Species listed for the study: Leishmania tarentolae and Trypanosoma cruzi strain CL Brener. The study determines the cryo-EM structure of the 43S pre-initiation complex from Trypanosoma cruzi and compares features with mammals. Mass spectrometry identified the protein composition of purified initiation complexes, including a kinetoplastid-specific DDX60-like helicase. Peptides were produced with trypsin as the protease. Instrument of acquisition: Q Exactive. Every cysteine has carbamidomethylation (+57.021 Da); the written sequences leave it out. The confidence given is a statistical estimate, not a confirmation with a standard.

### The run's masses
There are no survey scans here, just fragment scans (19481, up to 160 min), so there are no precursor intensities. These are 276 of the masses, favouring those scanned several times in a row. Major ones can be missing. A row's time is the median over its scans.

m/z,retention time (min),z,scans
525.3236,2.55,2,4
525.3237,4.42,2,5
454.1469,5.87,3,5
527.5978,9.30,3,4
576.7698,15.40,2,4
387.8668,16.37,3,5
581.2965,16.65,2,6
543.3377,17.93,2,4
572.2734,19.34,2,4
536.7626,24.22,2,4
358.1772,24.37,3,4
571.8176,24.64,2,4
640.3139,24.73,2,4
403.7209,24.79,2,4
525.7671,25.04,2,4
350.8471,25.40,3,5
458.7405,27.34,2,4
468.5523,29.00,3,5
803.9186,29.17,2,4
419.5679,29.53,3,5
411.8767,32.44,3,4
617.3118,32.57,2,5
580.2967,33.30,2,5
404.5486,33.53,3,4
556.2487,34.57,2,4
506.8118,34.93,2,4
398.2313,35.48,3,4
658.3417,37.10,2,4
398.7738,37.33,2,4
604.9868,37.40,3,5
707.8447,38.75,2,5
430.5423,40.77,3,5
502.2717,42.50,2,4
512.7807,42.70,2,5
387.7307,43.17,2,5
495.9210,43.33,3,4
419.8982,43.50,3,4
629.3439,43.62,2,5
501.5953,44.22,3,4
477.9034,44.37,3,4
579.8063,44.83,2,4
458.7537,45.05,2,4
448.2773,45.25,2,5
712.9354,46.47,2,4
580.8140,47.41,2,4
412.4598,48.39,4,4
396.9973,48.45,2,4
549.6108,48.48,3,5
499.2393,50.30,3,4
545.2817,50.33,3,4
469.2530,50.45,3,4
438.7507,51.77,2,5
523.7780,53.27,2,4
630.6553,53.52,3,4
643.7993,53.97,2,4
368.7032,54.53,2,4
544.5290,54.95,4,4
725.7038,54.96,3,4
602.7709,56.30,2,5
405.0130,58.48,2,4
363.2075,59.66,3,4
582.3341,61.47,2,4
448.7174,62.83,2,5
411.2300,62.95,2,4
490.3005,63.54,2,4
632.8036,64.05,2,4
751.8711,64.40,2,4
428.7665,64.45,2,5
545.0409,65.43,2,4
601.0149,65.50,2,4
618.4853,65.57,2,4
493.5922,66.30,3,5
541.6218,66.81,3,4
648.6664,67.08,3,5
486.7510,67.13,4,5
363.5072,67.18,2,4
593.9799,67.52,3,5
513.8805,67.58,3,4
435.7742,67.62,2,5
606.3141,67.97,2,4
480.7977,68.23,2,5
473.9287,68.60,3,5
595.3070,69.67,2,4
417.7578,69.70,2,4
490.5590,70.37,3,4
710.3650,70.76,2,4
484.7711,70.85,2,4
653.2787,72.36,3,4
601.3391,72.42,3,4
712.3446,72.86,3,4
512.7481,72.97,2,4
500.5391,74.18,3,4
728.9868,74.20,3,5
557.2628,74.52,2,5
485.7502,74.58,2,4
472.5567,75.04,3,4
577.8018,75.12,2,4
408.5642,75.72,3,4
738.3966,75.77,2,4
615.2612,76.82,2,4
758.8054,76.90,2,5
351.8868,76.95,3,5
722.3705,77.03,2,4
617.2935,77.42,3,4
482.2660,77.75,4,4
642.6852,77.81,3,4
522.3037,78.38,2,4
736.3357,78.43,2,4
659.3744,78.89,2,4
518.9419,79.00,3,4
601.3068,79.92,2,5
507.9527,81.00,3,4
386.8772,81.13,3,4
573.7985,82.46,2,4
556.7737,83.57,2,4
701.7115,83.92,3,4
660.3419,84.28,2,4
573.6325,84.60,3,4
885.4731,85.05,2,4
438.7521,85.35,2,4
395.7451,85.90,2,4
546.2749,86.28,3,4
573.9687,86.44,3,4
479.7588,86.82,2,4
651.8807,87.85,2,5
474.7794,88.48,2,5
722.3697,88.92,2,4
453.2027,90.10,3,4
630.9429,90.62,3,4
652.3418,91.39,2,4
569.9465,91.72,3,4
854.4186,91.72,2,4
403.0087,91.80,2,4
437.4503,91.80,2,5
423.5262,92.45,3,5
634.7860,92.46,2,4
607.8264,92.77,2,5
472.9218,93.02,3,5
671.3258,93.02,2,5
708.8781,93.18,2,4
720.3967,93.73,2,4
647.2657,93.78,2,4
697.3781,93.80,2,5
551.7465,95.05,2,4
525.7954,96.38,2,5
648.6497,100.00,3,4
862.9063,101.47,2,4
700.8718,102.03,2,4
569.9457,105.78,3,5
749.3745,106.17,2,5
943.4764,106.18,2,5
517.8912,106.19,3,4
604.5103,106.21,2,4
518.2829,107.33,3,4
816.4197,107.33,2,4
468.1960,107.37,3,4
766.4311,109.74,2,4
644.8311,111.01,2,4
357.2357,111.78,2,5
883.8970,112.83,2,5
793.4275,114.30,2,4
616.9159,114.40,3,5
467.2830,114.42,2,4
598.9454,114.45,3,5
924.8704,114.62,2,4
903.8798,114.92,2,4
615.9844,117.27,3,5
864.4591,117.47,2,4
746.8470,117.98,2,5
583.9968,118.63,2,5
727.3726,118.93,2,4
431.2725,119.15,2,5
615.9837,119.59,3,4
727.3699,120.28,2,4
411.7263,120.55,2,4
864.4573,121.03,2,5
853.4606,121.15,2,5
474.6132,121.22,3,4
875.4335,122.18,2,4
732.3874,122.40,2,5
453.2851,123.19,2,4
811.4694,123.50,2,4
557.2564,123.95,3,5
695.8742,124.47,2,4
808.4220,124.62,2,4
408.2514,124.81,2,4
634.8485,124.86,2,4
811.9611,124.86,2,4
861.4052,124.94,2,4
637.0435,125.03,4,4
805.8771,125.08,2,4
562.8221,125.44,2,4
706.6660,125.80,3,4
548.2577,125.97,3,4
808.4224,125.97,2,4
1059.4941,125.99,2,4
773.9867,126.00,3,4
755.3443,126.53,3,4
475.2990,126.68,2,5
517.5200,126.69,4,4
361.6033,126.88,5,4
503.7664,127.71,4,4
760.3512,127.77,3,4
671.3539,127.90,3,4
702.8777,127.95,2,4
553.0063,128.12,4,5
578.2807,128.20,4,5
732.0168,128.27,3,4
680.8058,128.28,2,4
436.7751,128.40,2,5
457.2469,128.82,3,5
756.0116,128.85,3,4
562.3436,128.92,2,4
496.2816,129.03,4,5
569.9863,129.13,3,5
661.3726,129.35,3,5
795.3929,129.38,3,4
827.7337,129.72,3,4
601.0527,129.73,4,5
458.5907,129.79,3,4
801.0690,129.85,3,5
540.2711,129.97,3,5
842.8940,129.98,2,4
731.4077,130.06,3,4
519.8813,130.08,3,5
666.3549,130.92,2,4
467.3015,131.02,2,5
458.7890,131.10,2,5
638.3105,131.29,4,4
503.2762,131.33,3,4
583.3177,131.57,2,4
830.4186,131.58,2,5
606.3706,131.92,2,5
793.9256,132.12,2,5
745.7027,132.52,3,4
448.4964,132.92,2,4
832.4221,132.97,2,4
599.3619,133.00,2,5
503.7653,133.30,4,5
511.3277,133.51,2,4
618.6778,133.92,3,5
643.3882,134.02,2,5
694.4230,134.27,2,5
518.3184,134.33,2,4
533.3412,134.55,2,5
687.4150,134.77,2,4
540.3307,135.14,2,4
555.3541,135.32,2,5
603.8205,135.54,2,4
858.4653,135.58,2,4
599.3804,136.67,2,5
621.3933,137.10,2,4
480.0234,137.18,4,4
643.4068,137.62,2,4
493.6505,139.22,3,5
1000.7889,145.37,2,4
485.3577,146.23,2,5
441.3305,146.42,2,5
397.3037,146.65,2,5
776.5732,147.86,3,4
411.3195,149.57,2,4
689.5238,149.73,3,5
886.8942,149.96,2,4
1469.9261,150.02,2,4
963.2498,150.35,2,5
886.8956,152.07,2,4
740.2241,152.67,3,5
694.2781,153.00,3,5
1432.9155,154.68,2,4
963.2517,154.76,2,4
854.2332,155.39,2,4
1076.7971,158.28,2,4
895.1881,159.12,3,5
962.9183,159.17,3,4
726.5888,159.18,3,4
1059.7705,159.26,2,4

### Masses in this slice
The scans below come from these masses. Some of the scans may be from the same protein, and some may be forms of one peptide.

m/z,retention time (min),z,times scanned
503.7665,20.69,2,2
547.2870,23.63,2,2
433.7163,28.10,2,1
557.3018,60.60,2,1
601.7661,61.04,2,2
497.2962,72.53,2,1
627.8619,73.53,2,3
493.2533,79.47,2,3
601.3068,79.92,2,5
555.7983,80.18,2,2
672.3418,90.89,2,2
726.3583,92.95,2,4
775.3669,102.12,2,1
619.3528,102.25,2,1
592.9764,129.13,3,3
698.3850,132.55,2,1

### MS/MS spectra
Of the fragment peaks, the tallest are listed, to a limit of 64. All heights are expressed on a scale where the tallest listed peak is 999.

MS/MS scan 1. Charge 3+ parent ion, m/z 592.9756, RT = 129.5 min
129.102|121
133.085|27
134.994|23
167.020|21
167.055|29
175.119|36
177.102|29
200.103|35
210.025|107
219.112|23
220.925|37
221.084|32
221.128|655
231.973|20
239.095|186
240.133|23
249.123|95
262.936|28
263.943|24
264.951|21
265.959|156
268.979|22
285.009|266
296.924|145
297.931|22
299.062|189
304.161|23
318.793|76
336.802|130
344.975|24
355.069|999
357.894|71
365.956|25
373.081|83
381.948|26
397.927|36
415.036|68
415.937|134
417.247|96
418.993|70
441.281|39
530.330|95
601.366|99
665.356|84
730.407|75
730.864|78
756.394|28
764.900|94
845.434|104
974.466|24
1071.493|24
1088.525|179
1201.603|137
Match: TFAQKLNEDEALLER
Estimated confidence: 0.99
Protein: ATP-dependent DEAD/H RNA helicase (ECC02_001815, A0A7J6YGP3, Trypanosoma cruzi)
Identified fragments:
a2 221.128
y9 1088.525
y10 1201.603
y7 845.434
y5 601.366
y3 417.247
y4 530.330
b2 249.123
y13^2 764.900
y11^2 665.356
y6 730.407
internal AQKL 441.281
y1 175.119
y13-17^2 756.394
y9-17 1071.493
y2 304.161

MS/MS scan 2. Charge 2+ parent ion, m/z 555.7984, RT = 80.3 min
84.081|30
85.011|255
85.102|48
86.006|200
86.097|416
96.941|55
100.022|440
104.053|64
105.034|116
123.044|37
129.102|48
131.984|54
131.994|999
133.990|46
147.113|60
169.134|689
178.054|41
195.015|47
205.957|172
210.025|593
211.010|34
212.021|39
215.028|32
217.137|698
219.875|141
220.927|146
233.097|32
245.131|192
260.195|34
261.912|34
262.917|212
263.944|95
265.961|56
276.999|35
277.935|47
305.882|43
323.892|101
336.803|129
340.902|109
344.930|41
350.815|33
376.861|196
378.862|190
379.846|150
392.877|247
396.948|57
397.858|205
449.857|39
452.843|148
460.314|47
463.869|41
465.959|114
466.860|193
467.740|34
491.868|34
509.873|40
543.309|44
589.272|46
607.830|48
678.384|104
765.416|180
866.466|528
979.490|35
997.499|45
Match: LMTSSMTVIK
Estimated confidence: 0.99
Protein: ATP-dependent DEAD/H RNA helicase (ECC02_001815, A0A7J6YGP3, Trypanosoma cruzi)
Identified fragments:
a2 217.137
y8 866.466
imm. L/I 86.097
b2 245.131
y7 765.416
y6 678.384
imm. M 104.053
y1 147.113
y1-18 129.102
y4 460.314
y9 997.499
y9-18 979.490
y2 260.195
imm. K-17 84.081

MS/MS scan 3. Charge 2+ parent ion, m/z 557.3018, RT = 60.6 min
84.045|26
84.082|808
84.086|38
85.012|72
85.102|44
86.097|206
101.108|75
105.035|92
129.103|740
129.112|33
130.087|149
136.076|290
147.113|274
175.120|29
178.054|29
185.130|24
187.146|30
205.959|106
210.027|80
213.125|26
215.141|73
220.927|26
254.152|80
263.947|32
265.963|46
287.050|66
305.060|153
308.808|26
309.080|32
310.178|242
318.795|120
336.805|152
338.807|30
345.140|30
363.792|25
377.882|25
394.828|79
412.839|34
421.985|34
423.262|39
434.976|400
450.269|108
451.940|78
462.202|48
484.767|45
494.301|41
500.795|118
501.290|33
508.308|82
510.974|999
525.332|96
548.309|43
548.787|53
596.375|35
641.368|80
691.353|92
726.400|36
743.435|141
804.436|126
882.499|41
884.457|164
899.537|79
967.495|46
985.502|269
Match: KTNEFALYK
Estimated confidence: 0.99
Protein: ATP-dependent DEAD/H RNA helicase (ECC02_001815, A0A7J6YGP3, Trypanosoma cruzi)
Identified fragments:
imm. K-17 84.082
y1-18 129.103
imm. Y 136.076
y1 147.113
y8 985.502
y2 310.178
imm. L/I 86.097
y7 884.457
y1-17 130.087
b7 804.436
y5 641.368
a1 101.108
prec-17^2 548.787
internal NEFA 462.202
b8 967.495
y4 494.301
y3 423.262
internal TNE 345.140
imm. E-18 84.045
b2-17 213.125

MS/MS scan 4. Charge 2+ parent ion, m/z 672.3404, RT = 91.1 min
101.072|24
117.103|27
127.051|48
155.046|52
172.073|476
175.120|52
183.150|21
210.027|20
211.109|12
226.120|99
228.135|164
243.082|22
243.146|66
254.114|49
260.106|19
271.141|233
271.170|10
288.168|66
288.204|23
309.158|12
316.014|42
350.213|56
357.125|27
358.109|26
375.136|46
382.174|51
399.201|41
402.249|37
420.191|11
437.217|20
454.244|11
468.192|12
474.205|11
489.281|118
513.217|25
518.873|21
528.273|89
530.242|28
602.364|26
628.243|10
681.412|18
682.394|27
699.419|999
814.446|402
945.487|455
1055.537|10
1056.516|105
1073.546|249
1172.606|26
Match: GNVQMDPISNLR
Estimated confidence: 0.99
Protein: ATP-dependent DEAD/H RNA helicase (ECC02_001815, A0A7J6YGP3, Trypanosoma cruzi)
Identified fragments:
y6 699.419
b2 172.073
y8 945.487
y7 814.446
y9 1073.546
b3 271.141
internal VQ 228.135
y4 489.281
y9-17 1056.516
y9-18^2 528.273
a3 243.146
y6^2 350.213
b2-17 155.046
y1 175.120
b4-17 382.174
b3-17 254.114
internal QMD 375.136
b4 399.201
y3 402.249
b5 530.242
y6-17 682.394
y10 1172.606
y5 602.364
b5-17 513.217
imm. Q 101.072
y2 288.204
internal QM 260.106
y6-18 681.412
internal VQMD 474.205
y9-18 1055.537
b6-17 628.243

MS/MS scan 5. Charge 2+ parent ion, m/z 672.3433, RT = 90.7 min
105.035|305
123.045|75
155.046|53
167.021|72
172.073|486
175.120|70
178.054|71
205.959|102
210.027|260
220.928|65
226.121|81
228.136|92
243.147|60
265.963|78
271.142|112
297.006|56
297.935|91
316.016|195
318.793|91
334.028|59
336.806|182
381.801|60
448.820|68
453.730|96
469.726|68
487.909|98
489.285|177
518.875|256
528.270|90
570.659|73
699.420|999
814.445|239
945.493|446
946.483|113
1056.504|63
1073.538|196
Same precursor as scan 4 and at about the same time. The peaks in common include scan 4's b2, b3, y1, y4, y6, y7, y8 and y9.
Match: GNVQMDPISNLR
Estimated confidence: 0.99
Protein: ATP-dependent DEAD/H RNA helicase (ECC02_001815, A0A7J6YGP3, Trypanosoma cruzi)
Identified fragments:
y6 699.420
b2 172.073
y8 945.493
y7 814.445
y9 1073.538
y4 489.285
b3 271.142
internal VQ 228.136
y9-18^2 528.270
y1 175.120
a3 243.147
b2-17 155.046

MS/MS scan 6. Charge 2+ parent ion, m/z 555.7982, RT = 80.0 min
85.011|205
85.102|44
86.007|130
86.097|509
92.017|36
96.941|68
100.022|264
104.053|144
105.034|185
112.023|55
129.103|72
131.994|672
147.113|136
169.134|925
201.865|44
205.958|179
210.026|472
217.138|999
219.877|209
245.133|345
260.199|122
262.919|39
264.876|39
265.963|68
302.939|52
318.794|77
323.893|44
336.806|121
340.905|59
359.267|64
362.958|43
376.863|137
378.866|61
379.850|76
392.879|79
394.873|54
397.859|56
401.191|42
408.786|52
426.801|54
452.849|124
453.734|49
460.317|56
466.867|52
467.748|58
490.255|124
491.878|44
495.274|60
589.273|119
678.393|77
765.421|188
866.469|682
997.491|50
Same precursor as scan 2 and at about the same time. The peaks in common include scan 2's b2, y1, y2, y4, y6, y7 and y8.
Match: LMTSSMTVIK
Estimated confidence: 0.99
Protein: ATP-dependent DEAD/H RNA helicase (ECC02_001815, A0A7J6YGP3, Trypanosoma cruzi)
Identified fragments:
a2 217.138
y8 866.469
imm. L/I 86.097
b2 245.133
y7 765.421
imm. M 104.053
y1 147.113
y9-18^2 490.255
y2 260.199
y6 678.393
y1-18 129.103
y3 359.267
y4 460.317

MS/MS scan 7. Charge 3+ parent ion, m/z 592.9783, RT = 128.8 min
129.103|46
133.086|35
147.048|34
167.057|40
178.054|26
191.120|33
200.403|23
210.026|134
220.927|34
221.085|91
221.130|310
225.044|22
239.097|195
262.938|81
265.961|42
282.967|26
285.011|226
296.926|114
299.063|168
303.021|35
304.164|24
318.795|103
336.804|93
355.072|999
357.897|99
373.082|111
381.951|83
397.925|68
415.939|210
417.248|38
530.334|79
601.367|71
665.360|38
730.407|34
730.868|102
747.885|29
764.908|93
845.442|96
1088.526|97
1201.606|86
The same precursor as scan 1. Shared peaks include that scan's y4, y5, y6, y7, y9, y10, y11^2 and y13^2.
Match: TFAQKLNEDEALLER
Estimated confidence: 0.99
Protein: ATP-dependent DEAD/H RNA helicase (ECC02_001815, A0A7J6YGP3, Trypanosoma cruzi)
Identified fragments:
a2 221.130
y9 1088.526
y7 845.442
y13^2 764.908
y10 1201.606
y4 530.334
y5 601.367
y11^2 665.360
y3 417.248
y6 730.407
y2 304.164

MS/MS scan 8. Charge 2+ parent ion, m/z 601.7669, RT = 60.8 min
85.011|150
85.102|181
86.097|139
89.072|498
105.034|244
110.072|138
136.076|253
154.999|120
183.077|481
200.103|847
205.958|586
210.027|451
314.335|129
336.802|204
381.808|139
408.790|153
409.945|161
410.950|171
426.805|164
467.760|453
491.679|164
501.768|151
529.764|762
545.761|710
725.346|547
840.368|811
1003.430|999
Match: AQYDNCYIR
Estimated confidence: 0.90
Protein: ATP-dependent DEAD/H RNA helicase (ECC02_001815, A0A7J6YGP3, Trypanosoma cruzi) (or a close relative)
Identified fragments:
y7 1003.430
b2 200.103
y6 840.368
y5 725.346
b2-17 183.077
imm. Y 136.076
imm. L/I 86.097

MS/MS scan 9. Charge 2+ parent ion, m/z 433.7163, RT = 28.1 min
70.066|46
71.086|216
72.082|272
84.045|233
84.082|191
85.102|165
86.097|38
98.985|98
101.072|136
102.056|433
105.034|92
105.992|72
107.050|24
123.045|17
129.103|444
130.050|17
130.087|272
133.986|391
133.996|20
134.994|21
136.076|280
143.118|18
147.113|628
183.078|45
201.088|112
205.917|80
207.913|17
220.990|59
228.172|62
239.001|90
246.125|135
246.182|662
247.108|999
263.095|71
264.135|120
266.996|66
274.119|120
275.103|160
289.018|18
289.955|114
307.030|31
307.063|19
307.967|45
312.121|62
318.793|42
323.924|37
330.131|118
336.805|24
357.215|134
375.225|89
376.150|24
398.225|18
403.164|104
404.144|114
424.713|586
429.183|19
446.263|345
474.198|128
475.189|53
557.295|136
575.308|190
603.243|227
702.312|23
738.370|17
Match: QYEAEVK
Estimated confidence: 0.99
Protein: ATP-dependent DEAD/H RNA helicase (ECC02_001815, A0A7J6YGP3, Trypanosoma cruzi)
Identified fragments:
y2 246.182
y1 147.113
prec-18^2 424.713
y1-18 129.103
imm. E 102.056
y4 446.263
imm. Y 136.076
y1-17 130.087
imm. V 72.082
imm. E-18 84.045
b5-18 603.243
imm. K-17 84.082
y5 575.308
b2-17 275.103
a1 101.072
y5-18 557.295
y3-18 357.215
b4-18 474.198
b2-18 274.119
a2 264.135
internal EAE 330.131
b3-17 404.144
internal EA 201.088
b3-18 403.164
y3 375.225
internal EAE-18 312.121
y2-18 228.172
b4-17 475.189
internal EA-18 183.078
b6-18 702.312
y6 738.370

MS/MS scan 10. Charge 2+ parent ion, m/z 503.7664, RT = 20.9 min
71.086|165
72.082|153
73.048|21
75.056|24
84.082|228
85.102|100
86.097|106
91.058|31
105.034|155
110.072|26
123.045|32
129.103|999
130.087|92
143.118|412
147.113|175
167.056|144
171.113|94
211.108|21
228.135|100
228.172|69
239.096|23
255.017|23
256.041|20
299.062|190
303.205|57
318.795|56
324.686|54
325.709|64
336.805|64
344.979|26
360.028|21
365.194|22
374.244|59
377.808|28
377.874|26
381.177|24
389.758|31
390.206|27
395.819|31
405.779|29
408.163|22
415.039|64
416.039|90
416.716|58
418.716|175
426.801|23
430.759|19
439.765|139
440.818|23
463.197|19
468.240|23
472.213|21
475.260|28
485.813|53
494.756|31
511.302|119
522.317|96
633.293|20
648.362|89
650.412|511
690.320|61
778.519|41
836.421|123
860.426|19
Match: GIGMHHAGVK
Estimated confidence: 0.99
Protein: ATP-dependent DEAD/H RNA helicase (ECC02_001815, A0A7J6YGP3, Trypanosoma cruzi)
Identified fragments:
y1-18 129.103
a2 143.118
imm. K-17 84.082
y8^2 418.716
y1 147.113
imm. V 72.082
y8 836.421
y5 511.302
imm. L/I 86.097
b3 228.135
b2 171.113
y1-17 130.087
y6 648.362
y2-18 228.172
y4 374.244
y3 303.205
y6^2 324.686
prec-18^2 494.756
y9^2 475.260
y7^2 390.206
imm. H 110.072
b8^2 381.177
internal HAGV 365.194
b6 633.293
b9 860.426

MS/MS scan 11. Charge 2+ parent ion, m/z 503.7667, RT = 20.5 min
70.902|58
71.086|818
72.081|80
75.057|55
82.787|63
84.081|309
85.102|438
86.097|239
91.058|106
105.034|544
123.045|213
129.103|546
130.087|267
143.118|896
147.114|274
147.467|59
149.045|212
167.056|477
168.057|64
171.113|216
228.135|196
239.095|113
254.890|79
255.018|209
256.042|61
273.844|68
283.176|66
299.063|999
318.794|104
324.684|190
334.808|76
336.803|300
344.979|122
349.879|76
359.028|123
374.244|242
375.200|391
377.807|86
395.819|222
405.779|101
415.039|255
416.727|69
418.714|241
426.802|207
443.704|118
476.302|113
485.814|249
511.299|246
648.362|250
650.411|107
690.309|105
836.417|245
The same precursor as scan 10 and at about the same time. Recurring here: that scan's b3, y1, y4, y5, y6, y6^2, y8 and y8^2.
Match: GIGMHHAGVK
Estimated confidence: 0.99
Protein: ATP-dependent DEAD/H RNA helicase (ECC02_001815, A0A7J6YGP3, Trypanosoma cruzi)
Identified fragments:
a2 143.118
y1-18 129.103
imm. K-17 84.081
y1 147.114
y1-17 130.087
y6 648.362
y5 511.299
y8 836.417
y4 374.244
y8^2 418.714
imm. L/I 86.097
b2 171.113
b3 228.135
y6^2 324.684
imm. V 72.081

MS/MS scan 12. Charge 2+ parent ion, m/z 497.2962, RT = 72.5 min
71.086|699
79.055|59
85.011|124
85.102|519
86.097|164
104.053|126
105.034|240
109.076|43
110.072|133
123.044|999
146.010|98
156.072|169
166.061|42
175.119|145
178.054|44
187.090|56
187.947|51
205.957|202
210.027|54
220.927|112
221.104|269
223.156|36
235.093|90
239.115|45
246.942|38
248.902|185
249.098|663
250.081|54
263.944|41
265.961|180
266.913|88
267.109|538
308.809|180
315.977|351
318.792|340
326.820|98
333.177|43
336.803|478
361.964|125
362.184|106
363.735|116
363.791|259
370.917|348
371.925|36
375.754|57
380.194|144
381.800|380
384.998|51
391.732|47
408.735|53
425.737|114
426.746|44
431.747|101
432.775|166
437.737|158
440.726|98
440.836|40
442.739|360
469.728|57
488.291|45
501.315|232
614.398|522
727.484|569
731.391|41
Match: EHILNVLR
Estimated confidence: 0.99
Protein: ATP-dependent DEAD/H RNA helicase (ECC02_001815, A0A7J6YGP3, Trypanosoma cruzi)
Identified fragments:
b2-18 249.098
y6 727.484
b2 267.109
y5 614.398
y4 501.315
y7^2 432.775
imm. L/I 86.097
y1 175.119
b3 380.194
imm. H 110.072
b3-18 362.184
a2 239.115
prec-18^2 488.291

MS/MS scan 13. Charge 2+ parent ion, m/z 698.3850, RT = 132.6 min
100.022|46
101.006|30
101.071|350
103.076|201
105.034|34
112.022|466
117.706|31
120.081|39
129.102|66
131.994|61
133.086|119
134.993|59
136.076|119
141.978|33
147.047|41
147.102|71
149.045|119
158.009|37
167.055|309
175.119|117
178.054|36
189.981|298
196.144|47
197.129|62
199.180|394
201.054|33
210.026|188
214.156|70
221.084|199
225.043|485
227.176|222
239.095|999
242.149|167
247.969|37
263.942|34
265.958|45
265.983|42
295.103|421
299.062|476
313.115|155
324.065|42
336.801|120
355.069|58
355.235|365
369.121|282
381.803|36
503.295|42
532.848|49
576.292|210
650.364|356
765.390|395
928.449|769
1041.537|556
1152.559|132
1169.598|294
Match: LLQLYDFNTLR
Estimated confidence: 0.99
Protein: ATP-dependent DEAD/H RNA helicase (ECC02_001815, A0A7J6YGP3, Trypanosoma cruzi)
Identified fragments:
y7 928.449
y8 1041.537
y6 765.390
a2 199.180
b3 355.235
y5 650.364
imm. Q 101.071
y9 1169.598
b2 227.176
y9-18^2 576.292
imm. Y 136.076
y1 175.119
y4 503.295
imm. F 120.081

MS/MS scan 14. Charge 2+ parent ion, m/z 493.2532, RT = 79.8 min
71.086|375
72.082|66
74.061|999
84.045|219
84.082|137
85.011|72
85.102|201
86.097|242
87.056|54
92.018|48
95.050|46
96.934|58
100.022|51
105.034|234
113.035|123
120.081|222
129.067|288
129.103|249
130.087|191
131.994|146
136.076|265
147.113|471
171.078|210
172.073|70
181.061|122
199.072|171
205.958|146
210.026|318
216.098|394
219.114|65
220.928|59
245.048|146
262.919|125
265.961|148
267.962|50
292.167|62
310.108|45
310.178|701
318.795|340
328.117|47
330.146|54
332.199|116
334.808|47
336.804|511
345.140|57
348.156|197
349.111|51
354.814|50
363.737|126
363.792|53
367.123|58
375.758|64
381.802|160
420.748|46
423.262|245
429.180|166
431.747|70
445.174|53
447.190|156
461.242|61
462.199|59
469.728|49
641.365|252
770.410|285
Relative to scan 3, the neutral mass is about 128.10 Da lighter. The peaks in common include that scan's y1, y2, y3 and y5.
Match: TNEFALYK
Estimated confidence: 0.99
Protein: ATP-dependent DEAD/H RNA helicase (ECC02_001815, A0A7J6YGP3, Trypanosoma cruzi)
Identified fragments:
a1 74.061
y2 310.178
y1 147.113
b2 216.098
y6 770.410
imm. Y 136.076
y5 641.365
y1-18 129.103
y3 423.262
imm. L/I 86.097
imm. F 120.081
imm. E-18 84.045
internal EFA 348.156
y1-17 130.087
b2-17 199.072
imm. K-17 84.082
internal FAL 332.199
internal FA 219.114
y2-18 292.167
internal EFAL 461.242
internal NEFA 462.199
b3 345.140
internal EFA-18 330.146
imm. N 87.056
b3-17 328.117

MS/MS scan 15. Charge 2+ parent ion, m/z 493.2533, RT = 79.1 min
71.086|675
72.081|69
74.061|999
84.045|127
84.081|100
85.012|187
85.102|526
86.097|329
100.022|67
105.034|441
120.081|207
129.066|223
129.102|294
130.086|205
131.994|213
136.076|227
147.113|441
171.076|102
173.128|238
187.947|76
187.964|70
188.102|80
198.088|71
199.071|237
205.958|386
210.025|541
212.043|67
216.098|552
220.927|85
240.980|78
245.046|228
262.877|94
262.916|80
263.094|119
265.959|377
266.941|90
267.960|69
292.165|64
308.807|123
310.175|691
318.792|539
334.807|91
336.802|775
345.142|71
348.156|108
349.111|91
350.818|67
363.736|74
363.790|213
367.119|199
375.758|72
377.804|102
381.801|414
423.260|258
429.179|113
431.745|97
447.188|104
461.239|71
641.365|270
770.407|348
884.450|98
The same precursor as scan 14. The peaks in common include scan 14's b2, b3, y1, y2, y3, y5 and y6.
Match: TNEFALYK
Estimated confidence: 0.99
Protein: ATP-dependent DEAD/H RNA helicase (ECC02_001815, A0A7J6YGP3, Trypanosoma cruzi)
Identified fragments:
a1 74.061
y2 310.175
b2 216.098
y1 147.113
y6 770.407
imm. L/I 86.097
y1-18 129.102
y5 641.365
y3 423.260
b2-17 199.071
imm. Y 136.076
imm. F 120.081
y1-17 130.086
imm. E-18 84.045
internal EFA 348.156
imm. K-17 84.081
y7 884.450
a2 188.102
b3 345.142
b2-18 198.088
internal EFAL 461.239
y2-18 292.165

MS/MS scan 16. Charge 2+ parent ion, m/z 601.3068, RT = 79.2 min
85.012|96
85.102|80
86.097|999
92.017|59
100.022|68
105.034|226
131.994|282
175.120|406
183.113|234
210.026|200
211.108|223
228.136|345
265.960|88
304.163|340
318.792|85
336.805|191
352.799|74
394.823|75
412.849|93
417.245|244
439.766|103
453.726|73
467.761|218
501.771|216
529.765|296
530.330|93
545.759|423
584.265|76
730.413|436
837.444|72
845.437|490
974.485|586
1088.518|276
Against scan 1, this peptide measures about 575.31 Da lighter. Recurring here: that scan's y1, y2, y3, y4, y6, y7 and y9.
Match: LNEDEALLER
Estimated confidence: 0.99
Protein: ATP-dependent DEAD/H RNA helicase (ECC02_001815, A0A7J6YGP3, Trypanosoma cruzi)
Identified fragments:
imm. L/I 86.097
y8 974.485
y7 845.437
y6 730.413
y1 175.120
b2 228.136
y2 304.163
y9 1088.518
y3 417.245
b2-17 211.108
y4 530.330

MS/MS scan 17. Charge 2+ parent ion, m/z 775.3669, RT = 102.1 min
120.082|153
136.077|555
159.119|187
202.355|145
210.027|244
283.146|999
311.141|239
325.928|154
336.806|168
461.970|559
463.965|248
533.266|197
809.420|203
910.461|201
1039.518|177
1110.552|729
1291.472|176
Match: YFEAETYITQER
Estimated confidence: 0.90
Protein: ATP-dependent DEAD/H RNA helicase (ECC02_001815, A0A7J6YGP3, Trypanosoma cruzi)
Identified fragments:
a2 283.146
y9 1110.552
imm. Y 136.077
b2 311.141
y6 809.420
y7 910.461
y4 533.266
y8 1039.518
imm. F 120.082

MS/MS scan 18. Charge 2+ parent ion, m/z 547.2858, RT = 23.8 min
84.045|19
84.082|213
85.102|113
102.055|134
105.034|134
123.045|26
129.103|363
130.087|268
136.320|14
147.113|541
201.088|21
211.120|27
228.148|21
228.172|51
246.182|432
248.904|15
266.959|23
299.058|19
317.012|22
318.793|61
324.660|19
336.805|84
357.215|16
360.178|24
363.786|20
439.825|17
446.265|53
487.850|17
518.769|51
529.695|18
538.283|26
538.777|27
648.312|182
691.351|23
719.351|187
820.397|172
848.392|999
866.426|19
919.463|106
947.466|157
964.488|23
Compared with scan 9, the neutral mass is about 227.14 Da heavier. The peaks in common include scan 9's y1, y2 and y4.
Match: ARQYEAEVK
Estimated confidence: 0.98
Protein: ATP-dependent DEAD/H RNA helicase (ECC02_001815, A0A7J6YGP3, Trypanosoma cruzi)
Identified fragments:
b7 848.392
y1 147.113
y2 246.182
y1-18 129.103
y1-17 130.087
imm. K-17 84.082
b6 719.351
b5 648.312
a7 820.397
b8 947.466
imm. E 102.055
a8 919.463
y4 446.265
y2-18 228.172
prec-17^2 538.777
b2-17 211.120
prec-18^2 538.283
b6^2 360.178
a6 691.351
internal EA 201.088
b2 228.148
imm. E-18 84.045
b5^2 324.660
y7 866.426
y3-18 357.215

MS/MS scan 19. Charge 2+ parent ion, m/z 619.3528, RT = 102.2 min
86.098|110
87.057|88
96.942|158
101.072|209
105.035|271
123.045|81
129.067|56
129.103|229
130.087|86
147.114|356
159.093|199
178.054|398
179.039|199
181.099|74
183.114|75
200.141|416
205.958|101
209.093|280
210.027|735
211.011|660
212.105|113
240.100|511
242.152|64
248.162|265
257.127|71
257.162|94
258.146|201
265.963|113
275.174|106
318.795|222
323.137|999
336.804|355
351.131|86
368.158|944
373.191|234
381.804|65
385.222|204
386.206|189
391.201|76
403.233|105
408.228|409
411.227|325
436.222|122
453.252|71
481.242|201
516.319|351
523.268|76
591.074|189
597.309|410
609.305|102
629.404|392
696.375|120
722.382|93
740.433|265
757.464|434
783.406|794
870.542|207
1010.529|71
Match: [Gln->pyro-Glu]-QQQLQLLQQK
Estimated confidence: 0.90
Protein: ATP-dependent DEAD/H RNA helicase (ECC02_001815, A0A7J6YGP3, Trypanosoma cruzi)
Identified fragments:
b3 368.158
b2 240.100
y6 757.464
y5 629.404
y1 147.114
y4 516.319
y6-17 740.433
y1-18 129.103
imm. Q 101.072
y7 870.542
y3-18 385.222
y2-17 258.146
b4 481.242
y3-17 386.206
a2 212.105
imm. L/I 86.098
y2 275.174
y3 403.233
b5 609.305
y2-18 257.162
b6 722.382
y1-17 130.087
b3-17 351.131
a4 453.252
Likely co-fragmented peptide: EPNISVWYTK (2+), giving y2 248.162, y3 411.227, y4 597.309, y5 696.375, y6 783.406

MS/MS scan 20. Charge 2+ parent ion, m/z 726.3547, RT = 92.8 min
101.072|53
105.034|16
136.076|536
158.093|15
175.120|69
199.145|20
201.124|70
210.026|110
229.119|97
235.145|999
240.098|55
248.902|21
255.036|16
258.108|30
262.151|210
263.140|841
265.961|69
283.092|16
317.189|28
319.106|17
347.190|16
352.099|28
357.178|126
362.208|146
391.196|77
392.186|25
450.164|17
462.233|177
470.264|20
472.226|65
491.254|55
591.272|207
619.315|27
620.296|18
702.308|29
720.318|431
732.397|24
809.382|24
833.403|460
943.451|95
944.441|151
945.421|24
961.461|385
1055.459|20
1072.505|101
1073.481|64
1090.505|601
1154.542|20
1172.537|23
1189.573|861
Match: YVVEQLEEAESR
Estimated confidence: 0.99
Protein: ATP-dependent DEAD/H RNA helicase (ECC02_001815, A0A7J6YGP3, Trypanosoma cruzi)
Identified fragments:
a2 235.145
y10 1189.573
b2 263.140
y9 1090.505
imm. Y 136.076
y7 833.403
y6 720.318
y8 961.461
y2 262.151
y5 591.272
y4 462.233
y8-17 944.441
b3 362.208
internal VEQ 357.178
internal VE 229.119
y8-18 943.451
y3 391.196
internal VE-28 201.124
y1 175.120
y8-18^2 472.226
y9-17 1073.481
internal EQ-18 240.098
b4 491.254
imm. Q 101.072
internal EQ 258.108
y6-18 702.308
b5 619.315
b6 732.397
internal VV 199.145
internal VEQL 470.264
y1-17 158.093

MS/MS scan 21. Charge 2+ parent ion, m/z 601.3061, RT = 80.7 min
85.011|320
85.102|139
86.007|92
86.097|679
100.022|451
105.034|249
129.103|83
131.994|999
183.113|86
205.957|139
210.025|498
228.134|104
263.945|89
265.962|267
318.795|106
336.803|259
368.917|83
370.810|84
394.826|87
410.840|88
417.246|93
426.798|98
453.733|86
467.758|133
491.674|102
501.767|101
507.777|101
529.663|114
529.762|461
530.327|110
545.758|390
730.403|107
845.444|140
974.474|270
The same precursor as scan 16. The peaks in common include that scan's b2, y3, y4, y6, y7 and y8.
Match: LNEDEALLER
Estimated confidence: 0.99
Protein: ATP-dependent DEAD/H RNA helicase (ECC02_001815, A0A7J6YGP3, Trypanosoma cruzi)
Identified fragments:
imm. L/I 86.097
y8 974.474
y7 845.444
y4 530.327
y6 730.403
b2 228.134
y3 417.246

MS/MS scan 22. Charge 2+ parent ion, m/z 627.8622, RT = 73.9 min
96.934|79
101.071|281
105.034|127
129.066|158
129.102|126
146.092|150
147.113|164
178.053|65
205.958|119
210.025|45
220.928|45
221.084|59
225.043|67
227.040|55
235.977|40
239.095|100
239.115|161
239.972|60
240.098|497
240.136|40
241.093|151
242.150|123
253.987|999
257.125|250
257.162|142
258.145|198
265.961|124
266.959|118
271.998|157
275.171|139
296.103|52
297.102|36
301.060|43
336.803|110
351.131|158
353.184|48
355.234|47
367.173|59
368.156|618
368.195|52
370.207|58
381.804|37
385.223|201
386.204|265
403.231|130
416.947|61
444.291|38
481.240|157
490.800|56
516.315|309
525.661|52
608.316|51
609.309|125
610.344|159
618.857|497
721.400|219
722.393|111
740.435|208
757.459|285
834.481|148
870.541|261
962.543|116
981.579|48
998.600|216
Compared with scan 19, the neutral mass is about 17.02 Da heavier. The peaks in common include scan 19's y1, y2, y3, y4, y6 and y7. Moved by the same mass: scan 19's b2 to 257.125.
Match: QQQLQLLQQK
Estimated confidence: 0.99
Protein: ATP-dependent DEAD/H RNA helicase (ECC02_001815, A0A7J6YGP3, Trypanosoma cruzi)
Identified fragments:
b3-17 368.156
b2-17 240.098
prec-18^2 618.857
y4 516.315
y6 757.459
a1 101.071
y3-17 386.204
y7 870.541
b2 257.125
b6-18 721.400
y8 998.600
y6-17 740.435
y3-18 385.223
y2-17 258.145
y1 147.113
b2-18 239.115
b4-17 481.240
b7-18 834.481
y2-18 257.162
y2 275.171
y3 403.231
y1-18 129.102
internal QL 242.150
b8-18 962.543
b3-18 367.173
internal QQL 370.207
b5-18 608.316
y8-17 981.579
internal LQL 355.234

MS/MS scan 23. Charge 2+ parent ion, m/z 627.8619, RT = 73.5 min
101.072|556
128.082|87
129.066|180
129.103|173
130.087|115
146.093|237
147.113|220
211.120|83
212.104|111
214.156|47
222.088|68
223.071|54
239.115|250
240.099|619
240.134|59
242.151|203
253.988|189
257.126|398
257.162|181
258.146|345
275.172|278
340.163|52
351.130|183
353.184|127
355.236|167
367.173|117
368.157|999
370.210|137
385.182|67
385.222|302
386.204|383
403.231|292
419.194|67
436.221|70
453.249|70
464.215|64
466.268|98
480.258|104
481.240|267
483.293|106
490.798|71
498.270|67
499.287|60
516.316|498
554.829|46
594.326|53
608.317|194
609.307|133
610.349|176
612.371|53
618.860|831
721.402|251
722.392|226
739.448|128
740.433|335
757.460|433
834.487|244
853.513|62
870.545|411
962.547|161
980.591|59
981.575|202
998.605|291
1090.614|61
Same precursor as scan 22 and at about the same time. Recurring here: scan 22's b2, y1, y2, y3, y4, y6, y7 and y8.
Match: QQQLQLLQQK
Estimated confidence: 0.99
Protein: ATP-dependent DEAD/H RNA helicase (ECC02_001815, A0A7J6YGP3, Trypanosoma cruzi)
Identified fragments:
b3-17 368.157
prec-18^2 618.860
b2-17 240.099
a1 101.072
y4 516.316
y6 757.460
y7 870.545
b2 257.126
y3-17 386.204
y2-17 258.146
y6-17 740.433
y3-18 385.222
y3 403.231
y8 998.605
y2 275.172
b4-17 481.240
b6-18 721.402
b2-18 239.115
b7-18 834.487
b6-17 722.392
y1 147.113
internal QL 242.151
y8-17 981.575
b5-18 608.317
y2-18 257.162
y1-18 129.103
internal LQL 355.236
b8-18 962.547
internal QQL 370.210
b5-17 609.307
b3-18 367.173
y1-17 130.087
internal QLQL 483.293
b4-18 480.258
b4 498.270
b3 385.182
y7-17 853.513
b9-18 1090.614
y4-17 499.287
y5-17 612.371
internal QL-28 214.156

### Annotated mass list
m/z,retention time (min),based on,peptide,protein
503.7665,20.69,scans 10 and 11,GIGMHHAGVK,ATP-dependent DEAD/H RNA helicase (A0A7J6YGP3)
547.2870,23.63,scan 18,ARQYEAEVK,ATP-dependent DEAD/H RNA helicase (A0A7J6YGP3)
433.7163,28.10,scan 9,QYEAEVK,ATP-dependent DEAD/H RNA helicase (A0A7J6YGP3)
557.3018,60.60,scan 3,KTNEFALYK,ATP-dependent DEAD/H RNA helicase (A0A7J6YGP3)
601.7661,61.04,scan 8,AQYDNCYIR,ATP-dependent DEAD/H RNA helicase (A0A7J6YGP3) (or a close relative)
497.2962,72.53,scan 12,EHILNVLR,ATP-dependent DEAD/H RNA helicase (A0A7J6YGP3)
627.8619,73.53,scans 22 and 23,QQQLQLLQQK,ATP-dependent DEAD/H RNA helicase (A0A7J6YGP3)
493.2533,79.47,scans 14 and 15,TNEFALYK,ATP-dependent DEAD/H RNA helicase (A0A7J6YGP3)
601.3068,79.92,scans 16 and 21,LNEDEALLER,ATP-dependent DEAD/H RNA helicase (A0A7J6YGP3)
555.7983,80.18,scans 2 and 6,LMTSSMTVIK,ATP-dependent DEAD/H RNA helicase (A0A7J6YGP3)
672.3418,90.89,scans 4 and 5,GNVQMDPISNLR,ATP-dependent DEAD/H RNA helicase (A0A7J6YGP3)
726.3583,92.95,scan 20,YVVEQLEEAESR,ATP-dependent DEAD/H RNA helicase (A0A7J6YGP3)
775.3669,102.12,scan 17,YFEAETYITQER,ATP-dependent DEAD/H RNA helicase (A0A7J6YGP3)
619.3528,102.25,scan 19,[Gln->pyro-Glu]-QQQLQLLQQK,ATP-dependent DEAD/H RNA helicase (A0A7J6YGP3)
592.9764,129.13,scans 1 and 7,TFAQKLNEDEALLER,ATP-dependent DEAD/H RNA helicase (A0A7J6YGP3)
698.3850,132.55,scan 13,LLQLYDFNTLR,ATP-dependent DEAD/H RNA helicase (A0A7J6YGP3)

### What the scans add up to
- Scans 1, 2, 3, 4, 5, 6, 7, 8, 9, 10, 11, 12, 13, 14, 15, 16, 17, 18, 19, 20, 21, 22 and 23: 15 peptides of ATP-dependent DEAD/H RNA helicase (ECC02_001815, A0A7J6YGP3, Trypanosoma cruzi). These scans cover residues 1254-1262, 1330-1350, 1392-1406, 1422-1431, 1477-1484, 1510-1521, 1524-1532, 1628-1637 and 1718-1750 of its 2174 residues. 1 of the peptides could also come from a close relative.